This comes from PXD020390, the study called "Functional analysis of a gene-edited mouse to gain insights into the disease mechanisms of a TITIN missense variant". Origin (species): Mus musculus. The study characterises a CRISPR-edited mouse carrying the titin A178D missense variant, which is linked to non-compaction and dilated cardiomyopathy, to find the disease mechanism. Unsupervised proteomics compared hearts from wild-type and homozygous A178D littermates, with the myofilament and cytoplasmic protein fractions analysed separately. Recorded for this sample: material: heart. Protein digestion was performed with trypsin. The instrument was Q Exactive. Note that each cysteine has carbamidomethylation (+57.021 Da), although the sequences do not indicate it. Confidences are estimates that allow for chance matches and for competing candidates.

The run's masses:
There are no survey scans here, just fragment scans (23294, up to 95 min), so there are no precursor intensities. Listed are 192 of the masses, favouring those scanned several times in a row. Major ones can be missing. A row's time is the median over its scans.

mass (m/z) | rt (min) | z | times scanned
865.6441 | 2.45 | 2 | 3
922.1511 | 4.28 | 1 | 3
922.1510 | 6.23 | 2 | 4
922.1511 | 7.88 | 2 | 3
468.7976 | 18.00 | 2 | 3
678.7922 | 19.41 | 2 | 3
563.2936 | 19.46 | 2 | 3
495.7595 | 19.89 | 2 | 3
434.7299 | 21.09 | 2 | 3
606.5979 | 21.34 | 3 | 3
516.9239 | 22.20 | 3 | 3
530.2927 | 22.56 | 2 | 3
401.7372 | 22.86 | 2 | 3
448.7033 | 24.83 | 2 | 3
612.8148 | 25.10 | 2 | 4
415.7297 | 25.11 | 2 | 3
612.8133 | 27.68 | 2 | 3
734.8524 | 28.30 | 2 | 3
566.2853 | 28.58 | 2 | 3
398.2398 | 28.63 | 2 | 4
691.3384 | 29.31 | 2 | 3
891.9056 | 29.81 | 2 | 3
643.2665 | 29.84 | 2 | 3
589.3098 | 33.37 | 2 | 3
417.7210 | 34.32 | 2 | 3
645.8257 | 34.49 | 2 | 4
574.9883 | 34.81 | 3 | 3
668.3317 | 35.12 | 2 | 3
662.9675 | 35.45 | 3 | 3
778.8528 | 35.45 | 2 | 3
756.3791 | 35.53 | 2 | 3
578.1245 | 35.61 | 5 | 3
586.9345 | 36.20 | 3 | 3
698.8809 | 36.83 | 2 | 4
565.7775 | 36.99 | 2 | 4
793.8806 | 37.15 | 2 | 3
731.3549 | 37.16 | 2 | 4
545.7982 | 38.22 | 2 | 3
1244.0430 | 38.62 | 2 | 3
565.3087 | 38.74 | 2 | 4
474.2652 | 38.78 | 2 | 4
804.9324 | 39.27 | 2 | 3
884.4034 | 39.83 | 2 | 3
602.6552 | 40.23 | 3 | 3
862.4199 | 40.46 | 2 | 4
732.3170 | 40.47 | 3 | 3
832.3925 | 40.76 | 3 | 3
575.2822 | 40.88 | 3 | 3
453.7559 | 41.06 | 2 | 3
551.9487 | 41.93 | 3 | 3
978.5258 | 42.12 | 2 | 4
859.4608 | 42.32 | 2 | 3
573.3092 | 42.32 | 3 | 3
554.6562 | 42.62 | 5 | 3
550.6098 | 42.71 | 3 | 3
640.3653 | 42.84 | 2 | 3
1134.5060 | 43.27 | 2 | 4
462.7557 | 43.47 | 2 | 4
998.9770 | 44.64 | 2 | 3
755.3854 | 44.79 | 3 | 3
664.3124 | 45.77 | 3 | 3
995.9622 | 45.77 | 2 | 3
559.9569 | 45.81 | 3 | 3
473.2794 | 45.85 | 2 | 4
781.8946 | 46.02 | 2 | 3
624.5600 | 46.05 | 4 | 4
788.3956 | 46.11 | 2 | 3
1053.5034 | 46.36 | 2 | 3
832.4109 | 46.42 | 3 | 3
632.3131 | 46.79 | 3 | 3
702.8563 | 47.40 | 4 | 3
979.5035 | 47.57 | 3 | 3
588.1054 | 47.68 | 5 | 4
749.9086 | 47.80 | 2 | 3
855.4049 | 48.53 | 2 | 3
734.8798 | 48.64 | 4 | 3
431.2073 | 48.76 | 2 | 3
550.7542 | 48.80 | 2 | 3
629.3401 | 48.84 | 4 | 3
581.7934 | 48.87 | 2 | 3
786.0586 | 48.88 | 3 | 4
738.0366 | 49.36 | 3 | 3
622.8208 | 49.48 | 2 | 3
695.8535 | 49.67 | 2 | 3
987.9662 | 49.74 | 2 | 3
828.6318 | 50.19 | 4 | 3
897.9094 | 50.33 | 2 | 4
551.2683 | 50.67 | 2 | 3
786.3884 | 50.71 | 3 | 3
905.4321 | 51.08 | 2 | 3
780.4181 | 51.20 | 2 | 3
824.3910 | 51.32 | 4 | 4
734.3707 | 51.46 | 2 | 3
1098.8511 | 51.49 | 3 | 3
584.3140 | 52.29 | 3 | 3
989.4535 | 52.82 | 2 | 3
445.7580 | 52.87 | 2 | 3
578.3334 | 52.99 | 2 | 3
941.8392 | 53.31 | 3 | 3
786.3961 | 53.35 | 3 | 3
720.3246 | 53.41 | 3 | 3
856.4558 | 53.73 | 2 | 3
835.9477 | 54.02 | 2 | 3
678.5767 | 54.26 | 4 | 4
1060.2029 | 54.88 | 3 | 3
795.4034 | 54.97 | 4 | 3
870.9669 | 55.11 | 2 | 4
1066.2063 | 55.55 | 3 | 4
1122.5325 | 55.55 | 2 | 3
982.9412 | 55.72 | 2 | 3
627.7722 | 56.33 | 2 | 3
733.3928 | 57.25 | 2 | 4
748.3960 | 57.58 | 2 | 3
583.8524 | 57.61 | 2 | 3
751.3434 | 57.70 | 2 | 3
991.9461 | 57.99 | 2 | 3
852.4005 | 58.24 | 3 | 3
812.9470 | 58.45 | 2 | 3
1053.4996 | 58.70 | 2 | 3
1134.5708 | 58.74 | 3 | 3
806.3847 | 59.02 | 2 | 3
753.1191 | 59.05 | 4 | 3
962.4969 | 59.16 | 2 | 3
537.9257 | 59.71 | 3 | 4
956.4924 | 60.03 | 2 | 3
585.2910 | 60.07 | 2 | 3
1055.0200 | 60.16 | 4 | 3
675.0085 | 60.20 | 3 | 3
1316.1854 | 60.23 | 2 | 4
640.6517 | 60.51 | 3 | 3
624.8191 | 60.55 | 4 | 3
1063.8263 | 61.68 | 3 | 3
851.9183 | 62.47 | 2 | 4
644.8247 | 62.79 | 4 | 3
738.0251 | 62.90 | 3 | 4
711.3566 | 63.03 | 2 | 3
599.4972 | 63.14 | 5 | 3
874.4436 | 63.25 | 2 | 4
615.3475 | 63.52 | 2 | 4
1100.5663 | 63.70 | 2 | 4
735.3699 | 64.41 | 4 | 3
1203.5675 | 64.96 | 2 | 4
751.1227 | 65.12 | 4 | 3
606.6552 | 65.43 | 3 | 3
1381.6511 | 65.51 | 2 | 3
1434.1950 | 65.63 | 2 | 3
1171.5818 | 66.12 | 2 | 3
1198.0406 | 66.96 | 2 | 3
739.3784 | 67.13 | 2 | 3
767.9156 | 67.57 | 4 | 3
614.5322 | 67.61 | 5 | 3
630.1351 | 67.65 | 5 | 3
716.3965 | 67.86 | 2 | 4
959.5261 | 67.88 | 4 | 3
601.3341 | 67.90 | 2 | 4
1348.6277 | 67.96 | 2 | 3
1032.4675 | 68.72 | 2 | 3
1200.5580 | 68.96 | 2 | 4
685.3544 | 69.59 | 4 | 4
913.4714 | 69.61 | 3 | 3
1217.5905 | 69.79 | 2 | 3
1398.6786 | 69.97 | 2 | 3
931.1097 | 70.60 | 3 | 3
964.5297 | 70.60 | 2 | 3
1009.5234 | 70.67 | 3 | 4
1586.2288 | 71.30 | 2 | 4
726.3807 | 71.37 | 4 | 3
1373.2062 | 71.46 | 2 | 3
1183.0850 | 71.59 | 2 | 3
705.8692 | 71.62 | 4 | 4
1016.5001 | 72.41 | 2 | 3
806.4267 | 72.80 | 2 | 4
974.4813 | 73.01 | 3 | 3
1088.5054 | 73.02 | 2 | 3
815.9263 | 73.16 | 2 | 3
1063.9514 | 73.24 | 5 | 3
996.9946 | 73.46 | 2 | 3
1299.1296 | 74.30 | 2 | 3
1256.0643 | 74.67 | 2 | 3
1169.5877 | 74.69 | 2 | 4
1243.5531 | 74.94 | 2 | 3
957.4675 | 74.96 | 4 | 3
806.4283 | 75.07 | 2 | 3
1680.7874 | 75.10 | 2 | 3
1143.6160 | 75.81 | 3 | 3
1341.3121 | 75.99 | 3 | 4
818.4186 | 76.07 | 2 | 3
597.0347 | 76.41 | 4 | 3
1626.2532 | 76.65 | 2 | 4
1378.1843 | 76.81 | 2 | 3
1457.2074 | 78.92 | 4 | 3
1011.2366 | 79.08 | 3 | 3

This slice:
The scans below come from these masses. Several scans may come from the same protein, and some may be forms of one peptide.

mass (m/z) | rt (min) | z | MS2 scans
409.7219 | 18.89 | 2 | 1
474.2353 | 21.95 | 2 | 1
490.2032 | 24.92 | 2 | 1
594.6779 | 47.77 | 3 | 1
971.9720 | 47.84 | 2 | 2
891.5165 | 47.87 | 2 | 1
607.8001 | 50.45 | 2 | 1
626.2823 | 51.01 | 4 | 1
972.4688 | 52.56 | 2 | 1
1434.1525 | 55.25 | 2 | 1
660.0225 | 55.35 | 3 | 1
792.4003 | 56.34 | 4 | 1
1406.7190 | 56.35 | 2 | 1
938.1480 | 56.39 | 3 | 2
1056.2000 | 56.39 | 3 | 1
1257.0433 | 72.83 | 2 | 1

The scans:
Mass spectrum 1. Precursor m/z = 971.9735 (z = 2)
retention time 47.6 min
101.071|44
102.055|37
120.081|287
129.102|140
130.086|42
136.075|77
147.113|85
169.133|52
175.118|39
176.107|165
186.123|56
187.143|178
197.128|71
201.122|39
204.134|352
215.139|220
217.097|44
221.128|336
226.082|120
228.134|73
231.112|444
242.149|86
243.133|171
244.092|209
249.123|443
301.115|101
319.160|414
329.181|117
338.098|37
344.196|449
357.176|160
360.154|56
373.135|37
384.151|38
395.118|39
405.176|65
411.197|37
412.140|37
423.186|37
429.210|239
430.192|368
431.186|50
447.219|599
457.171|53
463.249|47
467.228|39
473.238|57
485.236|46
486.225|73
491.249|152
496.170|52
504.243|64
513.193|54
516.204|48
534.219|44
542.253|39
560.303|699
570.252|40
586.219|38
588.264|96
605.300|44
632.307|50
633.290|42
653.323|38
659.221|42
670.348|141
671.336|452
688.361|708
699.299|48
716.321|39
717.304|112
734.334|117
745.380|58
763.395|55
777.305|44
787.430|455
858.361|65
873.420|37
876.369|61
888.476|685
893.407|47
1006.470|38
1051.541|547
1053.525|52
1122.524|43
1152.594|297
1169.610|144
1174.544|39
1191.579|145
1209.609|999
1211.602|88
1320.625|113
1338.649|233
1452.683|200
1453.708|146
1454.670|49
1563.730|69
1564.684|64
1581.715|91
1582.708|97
Ions assigned: y1 +K = 147.113; y2 +G = 204.134; y3 +D = 319.160; y4 +Q = 447.219; y5 +I = 560.303; y6 +Q = 688.361; y7 +V = 787.430; y8 +T = 888.476; y9 +Y = 1051.541; y10 +T = 1152.594; y11 +G = 1209.609; y12 +E = 1338.649; y13 +N = 1452.683; b2 +FT = 249.123; b4 +IE = 491.249; b6 +NE = 734.334; y1-H2O = 129.102; y1-NH3 = 130.086; y2-H2O = 186.123; y4-H2O = 429.210; y4-NH3 = 430.192; y6-H2O = 670.348; y6-NH3 = 671.336; y14-H2O = 1563.730; b2-H2O = 231.112; b3-H2O = 344.196; b4-H2O = 473.238; b5-NH3 = 588.264; b6-H2O = 716.321; b6-NH3 = 717.304; a2 = 221.128; internal TI-CO = 187.143; internal TI-H2O = 197.128; internal TV = 201.122; internal TI = 215.139; internal EN-H2O = 226.082; internal VQ = 228.134; internal QI = 242.149; internal IE = 243.133; internal EN = 244.092; internal NEG = 301.115; internal TVQ = 329.181; internal IEN = 357.176; internal ENE = 373.135; internal GTYT = 423.186; internal QIQD = 485.236; imm Q = 101.071; imm E = 102.055; imm F = 120.081; imm Y = 136.075
Shortlist: {"FTIENEGTYTVQIQDGK": "99%"}
Protein: Myomesin 2 (Myom2, Q14BI5)

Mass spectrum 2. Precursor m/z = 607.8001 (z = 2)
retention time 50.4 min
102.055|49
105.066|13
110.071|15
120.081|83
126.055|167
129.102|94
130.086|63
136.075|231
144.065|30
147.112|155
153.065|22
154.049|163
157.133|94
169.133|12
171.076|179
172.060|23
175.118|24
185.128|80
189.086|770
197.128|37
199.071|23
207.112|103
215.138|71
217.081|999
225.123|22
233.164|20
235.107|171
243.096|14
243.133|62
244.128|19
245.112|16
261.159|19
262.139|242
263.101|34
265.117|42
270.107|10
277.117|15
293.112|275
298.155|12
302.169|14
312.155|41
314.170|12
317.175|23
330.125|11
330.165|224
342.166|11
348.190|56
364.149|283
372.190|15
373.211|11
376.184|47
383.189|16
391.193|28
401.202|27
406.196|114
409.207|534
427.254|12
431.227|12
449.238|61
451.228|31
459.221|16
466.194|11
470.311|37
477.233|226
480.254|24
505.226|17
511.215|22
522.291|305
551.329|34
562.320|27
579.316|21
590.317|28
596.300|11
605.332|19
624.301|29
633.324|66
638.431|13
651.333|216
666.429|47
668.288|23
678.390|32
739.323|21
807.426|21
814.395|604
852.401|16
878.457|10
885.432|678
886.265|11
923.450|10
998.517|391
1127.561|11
Ions assigned: y1 +K = 147.112; y2 +D = 262.139; y3 +F = 409.207; y4 +I = 522.291; y5 +E = 651.333; y6 +Y = 814.395; y7 +A = 885.432; y8 +L = 998.517; y9 +E = 1127.561; b2 +SE = 217.081; b3 +L = 330.165; b4 +A = 401.202; y1-H2O = 129.102; y1-NH3 = 130.086; y2-H2O = 244.128; y2-NH3 = 245.112; y3-H2O = 391.193; y5-H2O = 633.324; b2-H2O = 199.071; b3-H2O = 312.155; b4-H2O = 383.189; a2 = 189.086; a3 = 302.169; internal LA-CO = 157.133; internal LA = 185.128; internal AY-CO = 207.112; internal EL-CO = 215.138; internal EL-H2O = 225.123; internal IF-CO = 233.164; internal AY = 235.107; internal EL = 243.133; internal IF = 261.159; internal FD = 263.101; internal YE-CO = 265.117; internal YE = 293.112; internal ELA = 314.170; internal LAY = 348.190; internal AYE = 364.149; internal IFD = 376.184; internal YEI = 406.196; internal ELAY = 477.233; internal EIFD = 505.226; imm E = 102.055; imm F = 120.081; imm Y = 136.075
Shortlist: {"SELAYEIFDK": "99%"}
Protein: Myomesin 2 (Myom2, Q14BI5)

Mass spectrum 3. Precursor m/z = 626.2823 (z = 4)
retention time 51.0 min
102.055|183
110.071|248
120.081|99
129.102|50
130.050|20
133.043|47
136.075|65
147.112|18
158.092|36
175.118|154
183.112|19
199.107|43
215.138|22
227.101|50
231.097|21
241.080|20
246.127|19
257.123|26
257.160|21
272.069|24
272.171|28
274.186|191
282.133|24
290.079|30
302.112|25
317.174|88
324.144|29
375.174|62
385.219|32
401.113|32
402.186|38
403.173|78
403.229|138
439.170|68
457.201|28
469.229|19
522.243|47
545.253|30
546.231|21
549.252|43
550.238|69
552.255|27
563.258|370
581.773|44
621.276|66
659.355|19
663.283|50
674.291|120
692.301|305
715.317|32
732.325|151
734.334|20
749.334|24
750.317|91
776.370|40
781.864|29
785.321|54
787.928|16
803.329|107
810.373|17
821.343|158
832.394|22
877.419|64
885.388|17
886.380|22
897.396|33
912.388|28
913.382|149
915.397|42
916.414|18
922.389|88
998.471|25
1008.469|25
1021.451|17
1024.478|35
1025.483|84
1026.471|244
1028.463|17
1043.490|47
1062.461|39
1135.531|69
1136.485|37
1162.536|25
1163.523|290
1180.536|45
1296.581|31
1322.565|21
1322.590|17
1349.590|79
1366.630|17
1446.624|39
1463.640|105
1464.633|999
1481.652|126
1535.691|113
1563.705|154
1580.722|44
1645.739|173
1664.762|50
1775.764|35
Ions assigned: y1 +R = 175.118; y2 +V = 274.186; y3 +E = 403.229; y4 +C = 563.258; y4(2+) = 282.133; y5 +E = 692.301; y6 +E = 821.343; y7 +T = 922.389; y8 +V = 1021.451; y9 +D = 1136.485; y10 +W = 1322.565; b9 = 1043.490; b11 +HW = 1366.630; b12 +D = 1481.652; b13 +V = 1580.722; y2-NH3 = 257.160; y3-H2O = 385.219; y4-H2O = 545.253; y4-NH3 = 546.231; y5-H2O = 674.291; y6-H2O = 803.329; b4-H2O = 402.186; b4-NH3 = 403.173; b5-H2O = 549.252; b5-NH3 = 550.238; b6-NH3 = 621.276; b7-H2O = 749.334; b7-NH3 = 750.317; b7-H2O(2+) = 375.174; b8-H2O = 912.388; b8-NH3 = 913.382; b9-H2O = 1025.483; b9-NH3 = 1026.471; b10-H2O = 1162.536; b10-NH3 = 1163.523; b10-H2O(2+) = 581.773; b11-NH3 = 1349.590; b12-H2O = 1463.640; b12-NH3 = 1464.633; b12-H2O(2+) = 732.325; b13-NH3 = 1563.705; b13-H2O(2+) = 781.864; b15-NH3(2+) = 897.396; a2 = 158.092; internal TE = 231.097; internal EC-H2O = 272.069; internal EC = 290.079; internal WD = 302.112; internal HW = 324.144; internal HWD = 439.170; internal LHWD = 552.255; imm E = 102.055; imm H = 110.071; imm F = 120.081; imm C(cam) = 133.043; imm Y = 136.075
Shortlist: {"QGPHFAEYLHWDVTEECEVR": "99%"}
Protein: Myomesin 2 (Myom2, Q14BI5)

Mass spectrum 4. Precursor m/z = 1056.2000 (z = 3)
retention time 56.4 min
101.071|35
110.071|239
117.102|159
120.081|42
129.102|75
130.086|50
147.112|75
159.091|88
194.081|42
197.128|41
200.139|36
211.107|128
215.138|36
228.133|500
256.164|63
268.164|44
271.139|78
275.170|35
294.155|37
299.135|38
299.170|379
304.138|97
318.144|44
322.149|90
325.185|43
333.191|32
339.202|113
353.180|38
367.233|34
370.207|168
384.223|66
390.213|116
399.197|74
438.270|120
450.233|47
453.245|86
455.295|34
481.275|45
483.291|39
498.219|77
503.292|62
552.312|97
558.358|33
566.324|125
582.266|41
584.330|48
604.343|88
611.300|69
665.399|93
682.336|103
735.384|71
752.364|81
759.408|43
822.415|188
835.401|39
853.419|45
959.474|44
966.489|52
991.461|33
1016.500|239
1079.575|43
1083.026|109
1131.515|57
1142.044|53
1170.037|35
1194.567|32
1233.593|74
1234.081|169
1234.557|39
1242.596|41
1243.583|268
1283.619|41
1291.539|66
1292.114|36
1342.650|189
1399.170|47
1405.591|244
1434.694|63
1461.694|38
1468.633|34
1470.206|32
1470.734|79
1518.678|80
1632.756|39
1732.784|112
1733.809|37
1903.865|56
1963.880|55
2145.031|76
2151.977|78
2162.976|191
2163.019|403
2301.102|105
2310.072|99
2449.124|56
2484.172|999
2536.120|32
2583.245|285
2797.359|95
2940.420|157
Ions assigned: y1 +K = 147.112; y2 +W = 333.191; y3 +G = 390.213; y4 +L = 503.292; y5 +T = 604.343; y6 +M = 735.384; y7 +S = 822.415; y8 +H = 959.474; y9 +G = 1016.500; y10 +D = 1131.515; y11 +C = 1291.539; y12 +N = 1405.591; y13 +L = 1518.678; y15 +TL = 1732.784; y19 = 2163.019; y22 +PSH = 2484.172; y22(2+) = 1242.596; y23 +V = 2583.245; y23(2+) = 1292.114; y24(2+) +T = 1342.650; y25 +L = 2797.359; y25(2+) = 1399.170; y26(2+) +A = 1434.694; y27(2+) +A = 1470.206; b2 +VQ = 228.133; b3 +A = 299.170; b4 +A = 370.207; b5 +L = 483.291; b6 +T = 584.330; y1-H2O = 129.102; y1-NH3 = 130.086; y19-H2O = 2145.031; y20-NH3(2+) = 1142.044; y22-H2O(2+) = 1233.593; y22-NH3(2+) = 1234.081; y23-NH3(2+) = 1283.619; y27-NH3(2+) = 1461.694; b2-NH3 = 211.107; b4-NH3 = 353.180; b6-H2O = 566.324; b7-H2O = 665.399; b15-H2O(2+) = 759.408; a2 = 200.139; a5 = 455.295; internal VP = 197.128; internal LT = 215.138; internal AAL = 256.164; internal QAA = 271.139; internal PSH-H2O = 304.138; internal PYG = 318.144; internal PSH = 322.149; internal QAAL = 384.223; internal PSHPY = 582.266; imm Q = 101.071; imm H = 110.071; imm W = 159.091
Shortlist: {"VQAALTVPSHPYGITLLNCDGHSMTLGWK": "99%"}
Protein: Myomesin 2 (Myom2, Q14BI5)

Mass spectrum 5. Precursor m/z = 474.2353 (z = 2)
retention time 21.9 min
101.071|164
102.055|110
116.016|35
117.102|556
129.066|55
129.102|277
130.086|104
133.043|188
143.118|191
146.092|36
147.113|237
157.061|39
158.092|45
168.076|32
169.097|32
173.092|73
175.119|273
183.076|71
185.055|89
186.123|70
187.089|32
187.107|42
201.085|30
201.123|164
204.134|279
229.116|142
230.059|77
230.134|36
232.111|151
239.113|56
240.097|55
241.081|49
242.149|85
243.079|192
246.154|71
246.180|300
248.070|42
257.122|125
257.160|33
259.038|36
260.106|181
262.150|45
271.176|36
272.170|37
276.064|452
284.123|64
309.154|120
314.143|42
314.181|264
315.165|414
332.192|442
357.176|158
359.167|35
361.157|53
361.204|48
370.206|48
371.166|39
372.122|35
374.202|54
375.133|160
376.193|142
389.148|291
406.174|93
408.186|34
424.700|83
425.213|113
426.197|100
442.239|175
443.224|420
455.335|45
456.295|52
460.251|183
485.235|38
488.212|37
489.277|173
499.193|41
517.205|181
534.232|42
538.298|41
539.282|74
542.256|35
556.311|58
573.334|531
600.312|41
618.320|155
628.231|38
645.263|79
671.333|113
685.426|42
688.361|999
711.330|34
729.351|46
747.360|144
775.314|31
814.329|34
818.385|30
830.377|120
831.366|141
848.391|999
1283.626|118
Ions assigned: y1 +K = 147.113; y2 +G = 204.134; y3 +Q = 332.192; y4 +Q = 460.251; y5 +L = 573.334; y6 +D = 688.361; y7 +C = 848.391; y7(2+) = 424.700; b2 +VC = 260.106; b3 +D = 375.133; b4 +L = 488.212; y1-H2O = 129.102; y1-NH3 = 130.086; y2-H2O = 186.123; y2-NH3 = 187.107; y3-H2O = 314.181; y3-NH3 = 315.165; y4-H2O = 442.239; y4-NH3 = 443.224; y5-NH3 = 556.311; y6-NH3 = 671.333; y7-H2O = 830.377; y7-NH3 = 831.366; a2 = 232.111; internal DL-CO = 201.123; internal DL = 229.116; internal LQ = 242.149; internal CD-CO = 248.070; internal QQ = 257.122; internal CD = 276.064; internal QQG = 314.143; internal DLQ = 357.176; internal LQQ = 370.206; internal CDL = 389.148; internal DLQQ = 485.235; internal CDLQ = 517.205; imm Q = 101.071; imm C(cam) = 133.043
Shortlist: {"VCDLQQGK": "99%"}
Protein: Myomesin 2 (Myom2, Q14BI5)

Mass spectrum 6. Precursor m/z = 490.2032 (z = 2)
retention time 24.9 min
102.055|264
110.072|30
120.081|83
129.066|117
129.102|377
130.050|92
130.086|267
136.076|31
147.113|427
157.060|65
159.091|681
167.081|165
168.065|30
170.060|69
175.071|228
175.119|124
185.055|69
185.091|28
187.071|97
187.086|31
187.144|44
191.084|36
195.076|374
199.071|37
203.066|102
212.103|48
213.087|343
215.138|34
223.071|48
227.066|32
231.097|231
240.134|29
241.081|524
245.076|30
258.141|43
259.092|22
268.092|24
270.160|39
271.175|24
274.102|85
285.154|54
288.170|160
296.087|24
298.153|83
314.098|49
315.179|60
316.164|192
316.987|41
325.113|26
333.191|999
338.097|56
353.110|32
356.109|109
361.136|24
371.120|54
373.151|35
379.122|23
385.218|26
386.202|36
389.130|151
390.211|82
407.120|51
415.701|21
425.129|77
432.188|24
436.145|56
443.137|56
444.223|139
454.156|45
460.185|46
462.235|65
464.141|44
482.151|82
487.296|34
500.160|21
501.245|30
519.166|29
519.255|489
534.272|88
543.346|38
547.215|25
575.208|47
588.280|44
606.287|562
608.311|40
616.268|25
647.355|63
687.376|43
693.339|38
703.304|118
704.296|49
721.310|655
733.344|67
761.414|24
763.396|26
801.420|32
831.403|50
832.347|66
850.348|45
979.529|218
Ions assigned: y1 +K = 147.113; y2 +W = 333.191; y3 +E = 462.235; y4 +G = 519.255; y5 +S = 606.287; y6 +D = 721.310; y7 +E = 850.348; b2 +EE = 259.092; y1-H2O = 129.102; y1-NH3 = 130.086; y2-H2O = 315.179; y2-NH3 = 316.164; y3-H2O = 444.223; y4-H2O = 501.245; y5-H2O = 588.280; y6-H2O = 703.304; y7-H2O = 832.347; b2-H2O = 241.081; b3-H2O = 356.109; b4-H2O = 443.137; b5-H2O = 500.160; a1 = 102.055; a2 = 231.097; internal DS-CO = 175.071; internal DS-H2O = 185.055; internal GE = 187.071; internal DS = 203.066; internal ED-H2O = 227.066; internal ED = 245.076; internal SGE = 274.102; internal GEW = 373.151; internal EDSG = 389.130; internal SGEW = 460.185; imm W = 159.091
Shortlist: {"EEDSGEWK": "99%"}
Protein: Myomesin 2 (Myom2, Q14BI5)

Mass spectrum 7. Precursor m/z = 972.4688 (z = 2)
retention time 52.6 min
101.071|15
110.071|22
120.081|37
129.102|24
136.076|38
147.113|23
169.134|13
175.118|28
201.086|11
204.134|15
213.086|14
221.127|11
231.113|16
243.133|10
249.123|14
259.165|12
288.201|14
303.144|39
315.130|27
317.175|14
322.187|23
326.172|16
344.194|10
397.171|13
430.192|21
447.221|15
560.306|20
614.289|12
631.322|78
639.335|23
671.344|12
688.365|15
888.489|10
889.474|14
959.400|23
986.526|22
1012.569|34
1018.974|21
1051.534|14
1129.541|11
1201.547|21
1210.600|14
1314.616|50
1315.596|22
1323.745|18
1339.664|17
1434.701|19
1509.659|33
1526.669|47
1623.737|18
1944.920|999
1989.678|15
Against scan 1, this peptide measures about 0.99 Da heavier. Recurring here: scan 1's b2, y1, y2, y4, y5, y6, y8 and y9.
Ions assigned: y1 +K = 147.113; y2 +G = 204.134; y4 +QD = 447.221; y5 +I = 560.306; y6 +Q = 688.365; y8 +TV = 888.489; y9 +Y = 1051.534; b2 +FT = 249.123; y1-H2O = 129.102; y4-NH3 = 430.192; y6-NH3 = 671.344; b2-H2O = 231.113; b3-H2O = 344.194; a2 = 221.127; imm Q = 101.071; imm F = 120.081; imm Y = 136.076
Shortlist: {"FTIEN(+0.98)EGTYTVQIQDGK": "60%", "FTIENEGTYTVQIQDGK as its M+1 isotope": "15%"}
Protein: Myomesin 2 (Myom2, Q14BI5), if the peptide is right

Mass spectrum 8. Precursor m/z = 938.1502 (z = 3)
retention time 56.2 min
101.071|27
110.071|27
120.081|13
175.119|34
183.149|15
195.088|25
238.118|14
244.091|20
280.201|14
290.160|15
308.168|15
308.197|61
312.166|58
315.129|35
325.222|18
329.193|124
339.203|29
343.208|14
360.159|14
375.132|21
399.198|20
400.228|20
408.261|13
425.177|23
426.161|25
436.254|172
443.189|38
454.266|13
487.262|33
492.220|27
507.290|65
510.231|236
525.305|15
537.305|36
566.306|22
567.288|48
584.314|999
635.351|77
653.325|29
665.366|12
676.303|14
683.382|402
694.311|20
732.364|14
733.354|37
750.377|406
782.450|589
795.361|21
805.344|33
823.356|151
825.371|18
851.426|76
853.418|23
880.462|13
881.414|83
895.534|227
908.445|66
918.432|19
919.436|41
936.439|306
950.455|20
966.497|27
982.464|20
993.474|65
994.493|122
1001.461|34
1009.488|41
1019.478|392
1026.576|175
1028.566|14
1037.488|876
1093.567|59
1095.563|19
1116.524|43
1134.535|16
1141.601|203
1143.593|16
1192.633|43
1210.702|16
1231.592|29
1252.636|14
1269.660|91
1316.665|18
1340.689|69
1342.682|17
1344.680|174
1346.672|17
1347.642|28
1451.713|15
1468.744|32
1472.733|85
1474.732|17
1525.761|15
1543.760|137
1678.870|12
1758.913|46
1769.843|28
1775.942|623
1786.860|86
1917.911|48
Ions assigned: y1 +R = 175.119; y3 +PG = 329.193; y4 +A = 400.228; y5 +S = 487.262; y6 +P = 584.314; y7 +V = 683.382; y8 +V = 782.450; y9 +I = 895.534; y10 +M = 1026.576; y11 +D = 1141.601; y12 +Q = 1269.660; y13 +A = 1340.689; y14 +Q = 1468.744; y17 +PPI = 1775.942; b2 +HG = 195.088; b3 +L = 308.168; b5 +SD = 510.231; b7 +PS = 694.311; b8 +E = 823.356; b9 +I = 936.439; b10 +T = 1037.488; b11 +P = 1134.535; b12 +P = 1231.592; b13 +I = 1344.680; b14 +Q = 1472.733; b15 +A = 1543.760; b17 +QD = 1786.860; b18 +M = 1917.911; y3-NH3 = 312.166; y6-H2O = 566.306; y6-NH3 = 567.288; y7-H2O = 665.366; y12-NH3 = 1252.636; y14-NH3 = 1451.713; y17-NH3 = 1758.913; y22-NH3(2+) = 1143.593; b3-H2O = 290.160; b5-H2O = 492.220; b7-H2O = 676.303; b8-H2O = 805.344; b9-H2O = 918.432; b10-H2O = 1019.478; b11-H2O = 1116.524; b15-H2O = 1525.761; b17-NH3 = 1769.843; b18-H2O(2+) = 950.455; a8 = 795.361; a9 = 908.445; a10 = 1009.488; internal QD = 244.091; internal PPI = 308.197; internal AQD = 315.129; internal PIQ = 339.203; internal DMI = 360.159; internal QDM = 375.132; internal PPIQ = 436.254; internal QAQD = 443.189; internal PPIQA = 507.290; internal PPIQAQ = 635.351; internal PIQAQD = 653.325; imm Q = 101.071; imm H = 110.071
Shortlist: {"HGLSDPSEITPPIQAQDMIVVPSAPGR": "99%"}
Protein: Myomesin 2 (Myom2, Q14BI5)

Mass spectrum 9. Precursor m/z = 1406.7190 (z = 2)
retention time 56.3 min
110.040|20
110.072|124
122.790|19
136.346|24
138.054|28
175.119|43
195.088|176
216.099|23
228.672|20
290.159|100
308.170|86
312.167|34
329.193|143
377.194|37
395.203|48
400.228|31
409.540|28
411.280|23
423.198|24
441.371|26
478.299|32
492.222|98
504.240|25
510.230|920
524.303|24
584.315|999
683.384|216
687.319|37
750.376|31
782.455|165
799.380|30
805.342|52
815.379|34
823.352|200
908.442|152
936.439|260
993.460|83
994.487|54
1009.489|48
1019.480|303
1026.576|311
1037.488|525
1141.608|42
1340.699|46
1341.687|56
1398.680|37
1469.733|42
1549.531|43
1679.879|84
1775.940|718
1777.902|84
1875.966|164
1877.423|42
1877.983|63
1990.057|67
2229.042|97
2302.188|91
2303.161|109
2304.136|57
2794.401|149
The same neutral mass as scan 8, at another charge and at about the same time. Shared peaks include that scan's y4, y6, y7, y8, y10, y11, y13 and y17.
Ions assigned: y1 +R = 175.119; y3 +PG = 329.193; y4 +A = 400.228; y6 +PS = 584.315; y7 +V = 683.384; y8 +V = 782.455; y10 +MI = 1026.576; y11 +D = 1141.608; y13 +AQ = 1340.699; y17 = 1775.940; y19 +IT = 1990.057; b2 +HG = 195.088; b3 +L = 308.170; b4 +S = 395.203; b5 +D = 510.230; b8 +PSE = 823.352; b9 +I = 936.439; b10 +T = 1037.488; y3-NH3 = 312.167; b3-H2O = 290.159; b4-H2O = 377.194; b5-H2O = 492.222; b8-H2O = 805.342; b10-H2O = 1019.480; a9 = 908.442; a10 = 1009.489; imm H = 110.072
Shortlist: {"HGLSDPSEITPPIQAQDMIVVPSAPGR": "99%"}
Protein: Myomesin 2 (Myom2, Q14BI5)

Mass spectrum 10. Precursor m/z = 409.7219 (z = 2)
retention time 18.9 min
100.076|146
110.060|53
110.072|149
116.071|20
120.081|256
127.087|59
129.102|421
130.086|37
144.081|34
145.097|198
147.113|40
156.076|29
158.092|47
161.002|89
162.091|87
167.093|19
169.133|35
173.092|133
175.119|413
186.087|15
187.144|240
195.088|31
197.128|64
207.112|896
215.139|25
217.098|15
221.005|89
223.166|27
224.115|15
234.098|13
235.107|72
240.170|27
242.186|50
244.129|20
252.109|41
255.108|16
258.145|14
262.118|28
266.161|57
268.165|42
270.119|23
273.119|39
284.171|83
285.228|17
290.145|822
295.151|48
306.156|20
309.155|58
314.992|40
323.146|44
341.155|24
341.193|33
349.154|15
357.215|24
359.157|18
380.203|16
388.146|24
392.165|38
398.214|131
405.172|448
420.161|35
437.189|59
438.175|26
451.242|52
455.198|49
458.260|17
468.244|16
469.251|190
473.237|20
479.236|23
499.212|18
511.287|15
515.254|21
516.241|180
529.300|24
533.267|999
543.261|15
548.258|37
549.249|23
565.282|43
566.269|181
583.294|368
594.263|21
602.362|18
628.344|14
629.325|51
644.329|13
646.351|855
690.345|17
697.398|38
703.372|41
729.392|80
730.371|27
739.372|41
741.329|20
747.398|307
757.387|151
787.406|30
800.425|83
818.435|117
Ions assigned: y1 +R = 175.119; y2 +D = 290.145; y3 +D = 405.172; y4 +K = 533.267; y5 +L = 646.351; y6 +T = 747.398; b2 +AT = 173.092; b5 +LKD = 529.300; b6 +D = 644.329; y1-NH3 = 158.092; y2-NH3 = 273.119; y3-NH3 = 388.146; y4-H2O = 515.254; y4-NH3 = 516.241; y5-H2O = 628.344; y5-NH3 = 629.325; y6-H2O = 729.392; y6-NH3 = 730.371; b3-H2O = 268.165; b5-H2O = 511.287; a2 = 145.097; precursor = 818.435; internal TL-CO = 187.144; internal TL-H2O = 197.128; internal TL = 215.139; internal LK = 242.186; internal KD = 244.129; internal LKD = 357.215; internal KDD = 359.157; internal TLKD = 458.260
Shortlist: {"ATLKDDR": "99%"}
Protein: Myomesin 2 (Myom2, Q14BI5)

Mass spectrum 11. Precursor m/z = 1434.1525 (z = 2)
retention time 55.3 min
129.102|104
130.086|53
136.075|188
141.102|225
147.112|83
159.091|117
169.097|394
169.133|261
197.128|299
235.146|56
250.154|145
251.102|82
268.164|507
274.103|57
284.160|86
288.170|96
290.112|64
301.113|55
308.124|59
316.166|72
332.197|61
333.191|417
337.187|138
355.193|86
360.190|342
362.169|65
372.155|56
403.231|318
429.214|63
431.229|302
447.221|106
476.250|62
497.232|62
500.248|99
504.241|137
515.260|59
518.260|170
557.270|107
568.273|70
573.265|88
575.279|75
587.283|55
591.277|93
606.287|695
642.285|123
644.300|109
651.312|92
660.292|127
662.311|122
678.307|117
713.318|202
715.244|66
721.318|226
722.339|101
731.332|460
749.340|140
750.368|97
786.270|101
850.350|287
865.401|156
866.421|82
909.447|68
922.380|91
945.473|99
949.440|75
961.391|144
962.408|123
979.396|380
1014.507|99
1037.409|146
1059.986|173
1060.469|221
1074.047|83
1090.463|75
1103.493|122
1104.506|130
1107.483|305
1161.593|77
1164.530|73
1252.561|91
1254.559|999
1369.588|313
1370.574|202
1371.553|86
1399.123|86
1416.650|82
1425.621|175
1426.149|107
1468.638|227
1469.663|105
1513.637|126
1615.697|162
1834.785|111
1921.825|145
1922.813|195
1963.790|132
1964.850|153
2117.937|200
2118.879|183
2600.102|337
Against scan 6, the neutral mass is about 1887.90 Da heavier. The peaks in common include that scan's y1, y2, y5, y6 and y7.
Ions assigned: y1 +K = 147.112; y2 +W = 333.191; y5 +SGE = 606.287; y6 +D = 721.318; y7 +E = 850.350; y8 +E = 979.396; y9 +K = 1107.483; y10 +F = 1254.559; y11 +D = 1369.588; y12 +V = 1468.638; y13 +F = 1615.697; y16 +SGY = 1922.813; y18(2+) +PV = 1059.986; y19(2+) +S = 1103.493; y23 = 2600.102; b2 +AP = 169.097; b3 +V = 268.164; b4 +Y = 431.229; b5 +S = 518.260; b6 +G = 575.279; b7 +S = 662.311; b8 +S = 749.340; b10 +PV = 945.473; b13 +SGY = 1252.561; y1-H2O = 129.102; y1-NH3 = 130.086; y2-NH3 = 316.166; y8-H2O = 961.391; y9-NH3 = 1090.463; b3-H2O = 250.154; b5-H2O = 500.248; b6-H2O = 557.270; b7-H2O = 644.300; b8-H2O = 731.332; b11-H2O = 1014.507; a2 = 141.102; a4 = 403.231; precursor-NH3(2+) = 1425.621; internal PV-CO = 169.133; internal PV = 197.128; internal YS = 251.102; internal SGE = 274.103; internal SPV = 284.160; internal YSG-H2O = 290.112; internal YSG = 308.124; internal PVY = 360.190; internal FVD = 362.169; internal PVYS = 447.221; internal PVYSG = 504.241; internal PVYSGS = 591.277; internal PVSGYF = 651.312; imm Y = 136.075; imm W = 159.091
Shortlist: {"APVYSGSSPVSGYFVDFKEEDSGEWK": "99%"}
Protein: Myomesin 2 (Myom2, Q14BI5)

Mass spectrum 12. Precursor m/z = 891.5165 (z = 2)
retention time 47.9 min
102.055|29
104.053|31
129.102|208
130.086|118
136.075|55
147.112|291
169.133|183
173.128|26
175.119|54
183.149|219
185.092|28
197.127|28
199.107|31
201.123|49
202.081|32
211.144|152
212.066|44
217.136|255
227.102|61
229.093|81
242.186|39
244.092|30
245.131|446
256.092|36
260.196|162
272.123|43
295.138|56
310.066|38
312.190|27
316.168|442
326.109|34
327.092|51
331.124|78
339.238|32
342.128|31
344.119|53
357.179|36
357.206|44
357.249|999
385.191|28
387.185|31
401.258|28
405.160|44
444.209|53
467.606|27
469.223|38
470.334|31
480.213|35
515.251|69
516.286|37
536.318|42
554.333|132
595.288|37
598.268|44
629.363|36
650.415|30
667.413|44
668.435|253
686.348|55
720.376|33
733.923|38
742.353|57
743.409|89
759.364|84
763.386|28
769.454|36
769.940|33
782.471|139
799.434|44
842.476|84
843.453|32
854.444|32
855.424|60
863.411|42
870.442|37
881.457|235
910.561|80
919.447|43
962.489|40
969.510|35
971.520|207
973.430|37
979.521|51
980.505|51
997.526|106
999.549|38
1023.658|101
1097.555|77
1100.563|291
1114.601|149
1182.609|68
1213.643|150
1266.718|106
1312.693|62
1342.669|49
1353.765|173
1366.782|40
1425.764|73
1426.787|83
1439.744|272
Ions assigned: y1 +K = 147.112; y2 +L = 260.196; y3 +P = 357.249; y4 +I = 470.334; y6 +PT = 668.435; y7 +N = 782.471; y8 +K = 910.561; y9 +I = 1023.658; y11 +NE = 1266.718; y12 +S = 1353.765; y13(2+) +L = 733.923; y14(2+) +A = 769.454; b2 +LM = 245.131; b3 +A = 316.168; b5 +LS = 516.286; b7 +NE = 759.364; b10 +IKN = 1114.601; b12 +PT = 1312.693; b13 +I = 1425.764; y1-H2O = 129.102; y1-NH3 = 130.086; y2-H2O = 242.186; y3-H2O = 339.238; y6-H2O = 650.415; b7-NH3 = 742.353; b8-H2O = 854.444; b8-NH3 = 855.424; b10-NH3 = 1097.555; a2 = 217.136; internal LS-CO = 173.128; internal IP-CO = 183.149; internal PT = 199.107; internal LS = 201.123; internal SN = 202.081; internal IP = 211.144; internal NE = 244.092; internal PTI = 312.190; internal SNE = 331.124; internal LSNE = 444.209; imm E = 102.055; imm M = 104.053
Shortlist: {"LMALSNEIKNPTIPLK": "99%"}
Protein: Myomesin 2 (Myom2, Q14BI5)
Probably co-isolated: NNDPELEEVNLNNIR, charge 2, m/z 891.94; its peaks: y1 = 175.119; b2 = 229.093; b3 = 344.119; y6 = 743.409; y8 = 971.520; y9 = 1100.563; y10 = 1213.643; y12 = 1439.744

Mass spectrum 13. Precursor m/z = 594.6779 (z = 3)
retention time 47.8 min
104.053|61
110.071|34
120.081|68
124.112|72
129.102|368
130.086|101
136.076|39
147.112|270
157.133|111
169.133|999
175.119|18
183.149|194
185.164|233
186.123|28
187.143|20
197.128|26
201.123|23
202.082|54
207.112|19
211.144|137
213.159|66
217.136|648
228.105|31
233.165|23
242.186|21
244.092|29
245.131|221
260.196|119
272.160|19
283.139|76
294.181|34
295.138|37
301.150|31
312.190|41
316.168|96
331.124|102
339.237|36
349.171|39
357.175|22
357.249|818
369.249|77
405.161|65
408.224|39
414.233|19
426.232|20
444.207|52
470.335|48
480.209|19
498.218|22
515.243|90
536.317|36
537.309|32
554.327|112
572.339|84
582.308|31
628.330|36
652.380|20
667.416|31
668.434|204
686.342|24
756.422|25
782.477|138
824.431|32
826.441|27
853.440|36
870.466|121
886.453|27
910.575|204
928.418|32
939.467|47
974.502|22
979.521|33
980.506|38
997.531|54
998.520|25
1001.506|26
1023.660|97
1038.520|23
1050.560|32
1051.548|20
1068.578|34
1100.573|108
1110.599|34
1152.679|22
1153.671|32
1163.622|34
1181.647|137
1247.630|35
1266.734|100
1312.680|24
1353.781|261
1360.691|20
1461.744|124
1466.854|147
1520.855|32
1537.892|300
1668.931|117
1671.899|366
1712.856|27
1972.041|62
Same neutral mass as scan 12, at another charge and at about the same time. The peaks in common include that scan's y3, y4, y6, y7, y8, y9, y11 and y12.
Ions assigned: y1 +K = 147.112; y2 +L = 260.196; y3 +P = 357.249; y4 +I = 470.335; y6 +PT = 668.434; y7 +N = 782.477; y8 +K = 910.575; y9 +I = 1023.660; y11 +NE = 1266.734; y12 +S = 1353.781; y13 +L = 1466.854; y14 +A = 1537.892; y15 +M = 1668.931; b2 +LM = 245.131; b3 +A = 316.168; b12 = 1312.680; y1-H2O = 129.102; y1-NH3 = 130.086; y2-H2O = 242.186; y3-H2O = 339.237; y14-NH3 = 1520.855; a2 = 217.136; internal IP-CO = 183.149; internal LS = 201.123; internal SN = 202.082; internal IP = 211.144; internal NE = 244.092; internal ALS = 272.160; internal PTI-H2O = 294.181; internal PTI = 312.190; internal SNE = 331.124; internal NEI = 357.175; internal NPTI = 426.232; internal LSNE = 444.207; imm M = 104.053
Shortlist: {"LMALSNEIKNPTIPLK": "99%"}
Protein: Myomesin 2 (Myom2, Q14BI5)

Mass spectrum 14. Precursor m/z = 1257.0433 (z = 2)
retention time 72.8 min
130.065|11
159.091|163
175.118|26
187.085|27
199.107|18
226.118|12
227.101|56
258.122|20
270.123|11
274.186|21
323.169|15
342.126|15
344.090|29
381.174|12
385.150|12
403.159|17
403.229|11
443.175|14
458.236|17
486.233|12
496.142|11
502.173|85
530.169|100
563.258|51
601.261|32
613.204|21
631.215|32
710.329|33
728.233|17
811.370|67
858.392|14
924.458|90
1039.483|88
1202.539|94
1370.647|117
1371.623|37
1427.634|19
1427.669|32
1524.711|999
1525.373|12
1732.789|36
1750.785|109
Ions assigned: y1 +R = 175.118; y2 +V = 274.186; y3 +E = 403.229; y4 +C = 563.258; y5 +F = 710.329; y6 +T = 811.370; y7 +L = 924.458; y8 +D = 1039.483; y9 +Y = 1202.539; y11 +PA = 1370.647; y12 +G = 1427.669; y13 +P = 1524.711; y15 +PE = 1750.785; y15-H2O = 1732.789; internal PE-CO = 199.107; internal GPA = 226.118; internal PE = 227.101; internal AW = 258.122; internal PGPA = 323.169; internal DPE = 342.126; internal PEPG = 381.174; internal WTD-H2O = 385.150; internal WTD = 403.159; internal TDPE = 443.175; internal PGPAY = 486.233; internal PGPAYD = 601.261; imm W = 159.091
Shortlist: {"CEAWTDPEPGPAYDLTFCEVR": "99%"}
Protein: Myomesin 2 (Myom2, Q14BI5)

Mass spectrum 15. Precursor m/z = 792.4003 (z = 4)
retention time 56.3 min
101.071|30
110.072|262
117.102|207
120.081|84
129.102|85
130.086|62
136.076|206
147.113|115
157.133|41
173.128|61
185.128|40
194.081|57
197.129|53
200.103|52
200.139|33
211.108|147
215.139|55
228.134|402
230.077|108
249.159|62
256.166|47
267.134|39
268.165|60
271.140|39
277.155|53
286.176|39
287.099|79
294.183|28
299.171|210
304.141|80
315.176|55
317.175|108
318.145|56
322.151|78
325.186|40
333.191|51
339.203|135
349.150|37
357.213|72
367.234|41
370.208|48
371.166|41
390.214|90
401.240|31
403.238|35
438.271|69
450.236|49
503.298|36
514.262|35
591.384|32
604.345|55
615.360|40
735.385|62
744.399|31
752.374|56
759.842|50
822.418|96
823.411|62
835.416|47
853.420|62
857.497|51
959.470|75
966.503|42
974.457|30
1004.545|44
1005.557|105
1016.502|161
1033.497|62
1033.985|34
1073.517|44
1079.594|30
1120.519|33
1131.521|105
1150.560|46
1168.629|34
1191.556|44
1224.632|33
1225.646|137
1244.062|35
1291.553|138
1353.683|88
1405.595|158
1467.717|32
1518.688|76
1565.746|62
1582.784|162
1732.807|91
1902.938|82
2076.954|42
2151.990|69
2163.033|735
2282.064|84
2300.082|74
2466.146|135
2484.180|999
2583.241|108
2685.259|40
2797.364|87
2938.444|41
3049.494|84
Same neutral mass as scan 4, at another charge and at about the same time. Recurring here: scan 4's y11, y12, y13, y15, y19, y22, y23 and y25.
Ions assigned: y1 +K = 147.113; y2 +W = 333.191; y3 +G = 390.214; y4 +L = 503.298; y5 +T = 604.345; y6 +M = 735.385; y7 +S = 822.418; y8 +H = 959.470; y9 +G = 1016.502; y10 +D = 1131.521; y11 +C = 1291.553; y12 +N = 1405.595; y13 +L = 1518.688; y13(2+) = 759.842; y15 +TL = 1732.807; y18(2+) +YGI = 1033.497; y19 +P = 2163.033; y20 +H = 2300.082; y20(2+) = 1150.560; y22 +PS = 2484.180; y23 +V = 2583.241; y25 +LT = 2797.364; b2 +VQ = 228.134; b3 +A = 299.171; b4 +A = 370.208; b10 = 1004.545; y1-H2O = 129.102; y1-NH3 = 130.086; y19-NH3(2+) = 1073.517; y20-H2O = 2282.064; y22-H2O = 2466.146; y28-H2O = 3049.494; b2-NH3 = 211.108; a2 = 200.139; internal AL-CO = 157.133; internal AL = 185.128; internal VP = 197.129; internal QA = 200.103; internal LT = 215.139; internal AAL = 256.166; internal ALT-H2O = 268.165; internal QAA = 271.140; internal ALT = 286.176; internal PSH-H2O = 304.141; internal PYG = 318.145; internal PSH = 322.151; internal AALT = 357.213; imm Q = 101.071; imm H = 110.072; imm Y = 136.076
Shortlist: {"VQAALTVPSHPYGITLLNCDGHSMTLGWK": "99%"}
Protein: Myomesin 2 (Myom2, Q14BI5)

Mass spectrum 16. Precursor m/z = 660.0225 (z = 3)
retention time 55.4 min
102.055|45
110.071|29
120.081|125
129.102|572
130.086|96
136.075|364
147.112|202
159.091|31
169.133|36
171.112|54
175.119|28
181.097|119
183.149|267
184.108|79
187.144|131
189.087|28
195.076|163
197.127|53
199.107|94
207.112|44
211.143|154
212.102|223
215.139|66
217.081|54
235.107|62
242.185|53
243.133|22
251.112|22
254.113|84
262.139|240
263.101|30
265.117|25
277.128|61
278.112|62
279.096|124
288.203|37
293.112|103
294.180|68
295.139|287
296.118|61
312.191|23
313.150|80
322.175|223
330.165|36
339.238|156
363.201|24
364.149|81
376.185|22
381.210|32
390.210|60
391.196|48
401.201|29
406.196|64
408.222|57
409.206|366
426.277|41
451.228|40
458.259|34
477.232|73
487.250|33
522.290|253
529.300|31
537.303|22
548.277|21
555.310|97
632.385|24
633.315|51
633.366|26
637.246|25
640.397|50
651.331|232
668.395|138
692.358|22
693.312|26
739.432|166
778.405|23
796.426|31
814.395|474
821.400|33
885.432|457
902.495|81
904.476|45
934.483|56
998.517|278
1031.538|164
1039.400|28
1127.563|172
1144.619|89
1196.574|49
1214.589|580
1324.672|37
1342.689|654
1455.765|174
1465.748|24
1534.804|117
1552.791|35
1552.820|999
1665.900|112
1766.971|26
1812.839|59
Against scan 2, the neutral mass is about 763.46 Da heavier. Shared peaks include that scan's y2, y3, y4, y5, y6, y7, y8 and y9.
Ions assigned: y1 +K = 147.112; y2 +D = 262.139; y3 +F = 409.206; y4 +I = 522.290; y5 +E = 651.331; y6 +Y = 814.395; y7 +A = 885.432; y8 +L = 998.517; y9 +E = 1127.563; y10 +S = 1214.589; y11 +K = 1342.689; y12 +L = 1455.765; y13 +P = 1552.820; y14 +I = 1665.900; b2 +NP = 212.102; b3 +T = 313.150; y1-H2O = 129.102; y1-NH3 = 130.086; y3-H2O = 391.196; y5-H2O = 633.315; y10-H2O = 1196.574; y11-H2O = 1324.672; y13-H2O = 1534.804; b2-NH3 = 195.076; b3-H2O = 295.139; b3-NH3 = 296.118; b4-H2O = 408.222; a2 = 184.108; internal PT-CO = 171.112; internal PT-H2O = 181.097; internal IP-CO = 183.149; internal TI-CO = 187.144; internal SE-CO = 189.087; internal TI-H2O = 197.127; internal PT = 199.107; internal AY-CO = 207.112; internal IP = 211.143; internal TI = 215.139; internal SE = 217.081; internal AY = 235.107; internal LK = 242.185; internal EL = 243.133; internal FD = 263.101; internal YE-CO = 265.117; internal YE = 293.112; internal PTI-H2O = 294.180; internal PTI = 312.191; internal SEL = 330.165; internal PLK = 339.238; internal AYE = 364.149; internal IFD = 376.185; internal SELA = 401.201; internal YEI = 406.196; internal LKSE = 458.259; internal ELAY = 477.232; internal PLKSE = 555.310; internal PLKSEL = 668.395; imm E = 102.055; imm F = 120.081; imm Y = 136.075
Shortlist: {"NPTIPLKSELAYEIFDK": "99%"}
Protein: Myomesin 2 (Myom2, Q14BI5)

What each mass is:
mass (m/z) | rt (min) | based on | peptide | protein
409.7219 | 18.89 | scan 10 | ATLKDDR | Myom2
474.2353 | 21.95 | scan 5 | VCDLQQGK | Myom2
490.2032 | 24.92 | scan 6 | EEDSGEWK | Myom2
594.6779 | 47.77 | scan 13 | LMALSNEIKNPTIPLK | Myom2
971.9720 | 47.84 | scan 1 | FTIENEGTYTVQIQDGK | Myom2
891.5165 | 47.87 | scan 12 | LMALSNEIKNPTIPLK | Myom2
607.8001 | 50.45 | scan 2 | SELAYEIFDK | Myom2
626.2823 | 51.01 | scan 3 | QGPHFAEYLHWDVTEECEVR | Myom2
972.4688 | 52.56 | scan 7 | FTIEN(+0.98)EGTYTVQIQDGK (uncertain) | Myom2, if the peptide is right
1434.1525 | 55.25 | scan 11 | APVYSGSSPVSGYFVDFKEEDSGEWK | Myom2
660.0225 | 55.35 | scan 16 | NPTIPLKSELAYEIFDK | Myom2
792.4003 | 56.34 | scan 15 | VQAALTVPSHPYGITLLNCDGHSMTLGWK | Myom2
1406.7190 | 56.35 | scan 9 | HGLSDPSEITPPIQAQDMIVVPSAPGR | Myom2
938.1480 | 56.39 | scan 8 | HGLSDPSEITPPIQAQDMIVVPSAPGR | Myom2
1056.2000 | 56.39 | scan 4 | VQAALTVPSHPYGITLLNCDGHSMTLGWK | Myom2
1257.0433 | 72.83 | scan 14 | CEAWTDPEPGPAYDLTFCEVR | Myom2

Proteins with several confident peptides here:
- Scans 1, 2, 3, 4, 5, 6, 8, 9, 10, 11, 12, 13, 14, 15 and 16: 12 peptides of Myomesin 2 (Myom2, Q14BI5). These scans cover residues 591-617, 704-732, 805-825, 835-860, 874-881, 1004-1029, 1080-1096, 1128-1147 and 1200-1206 of its 1463 residues. Scan 7 may belong here too.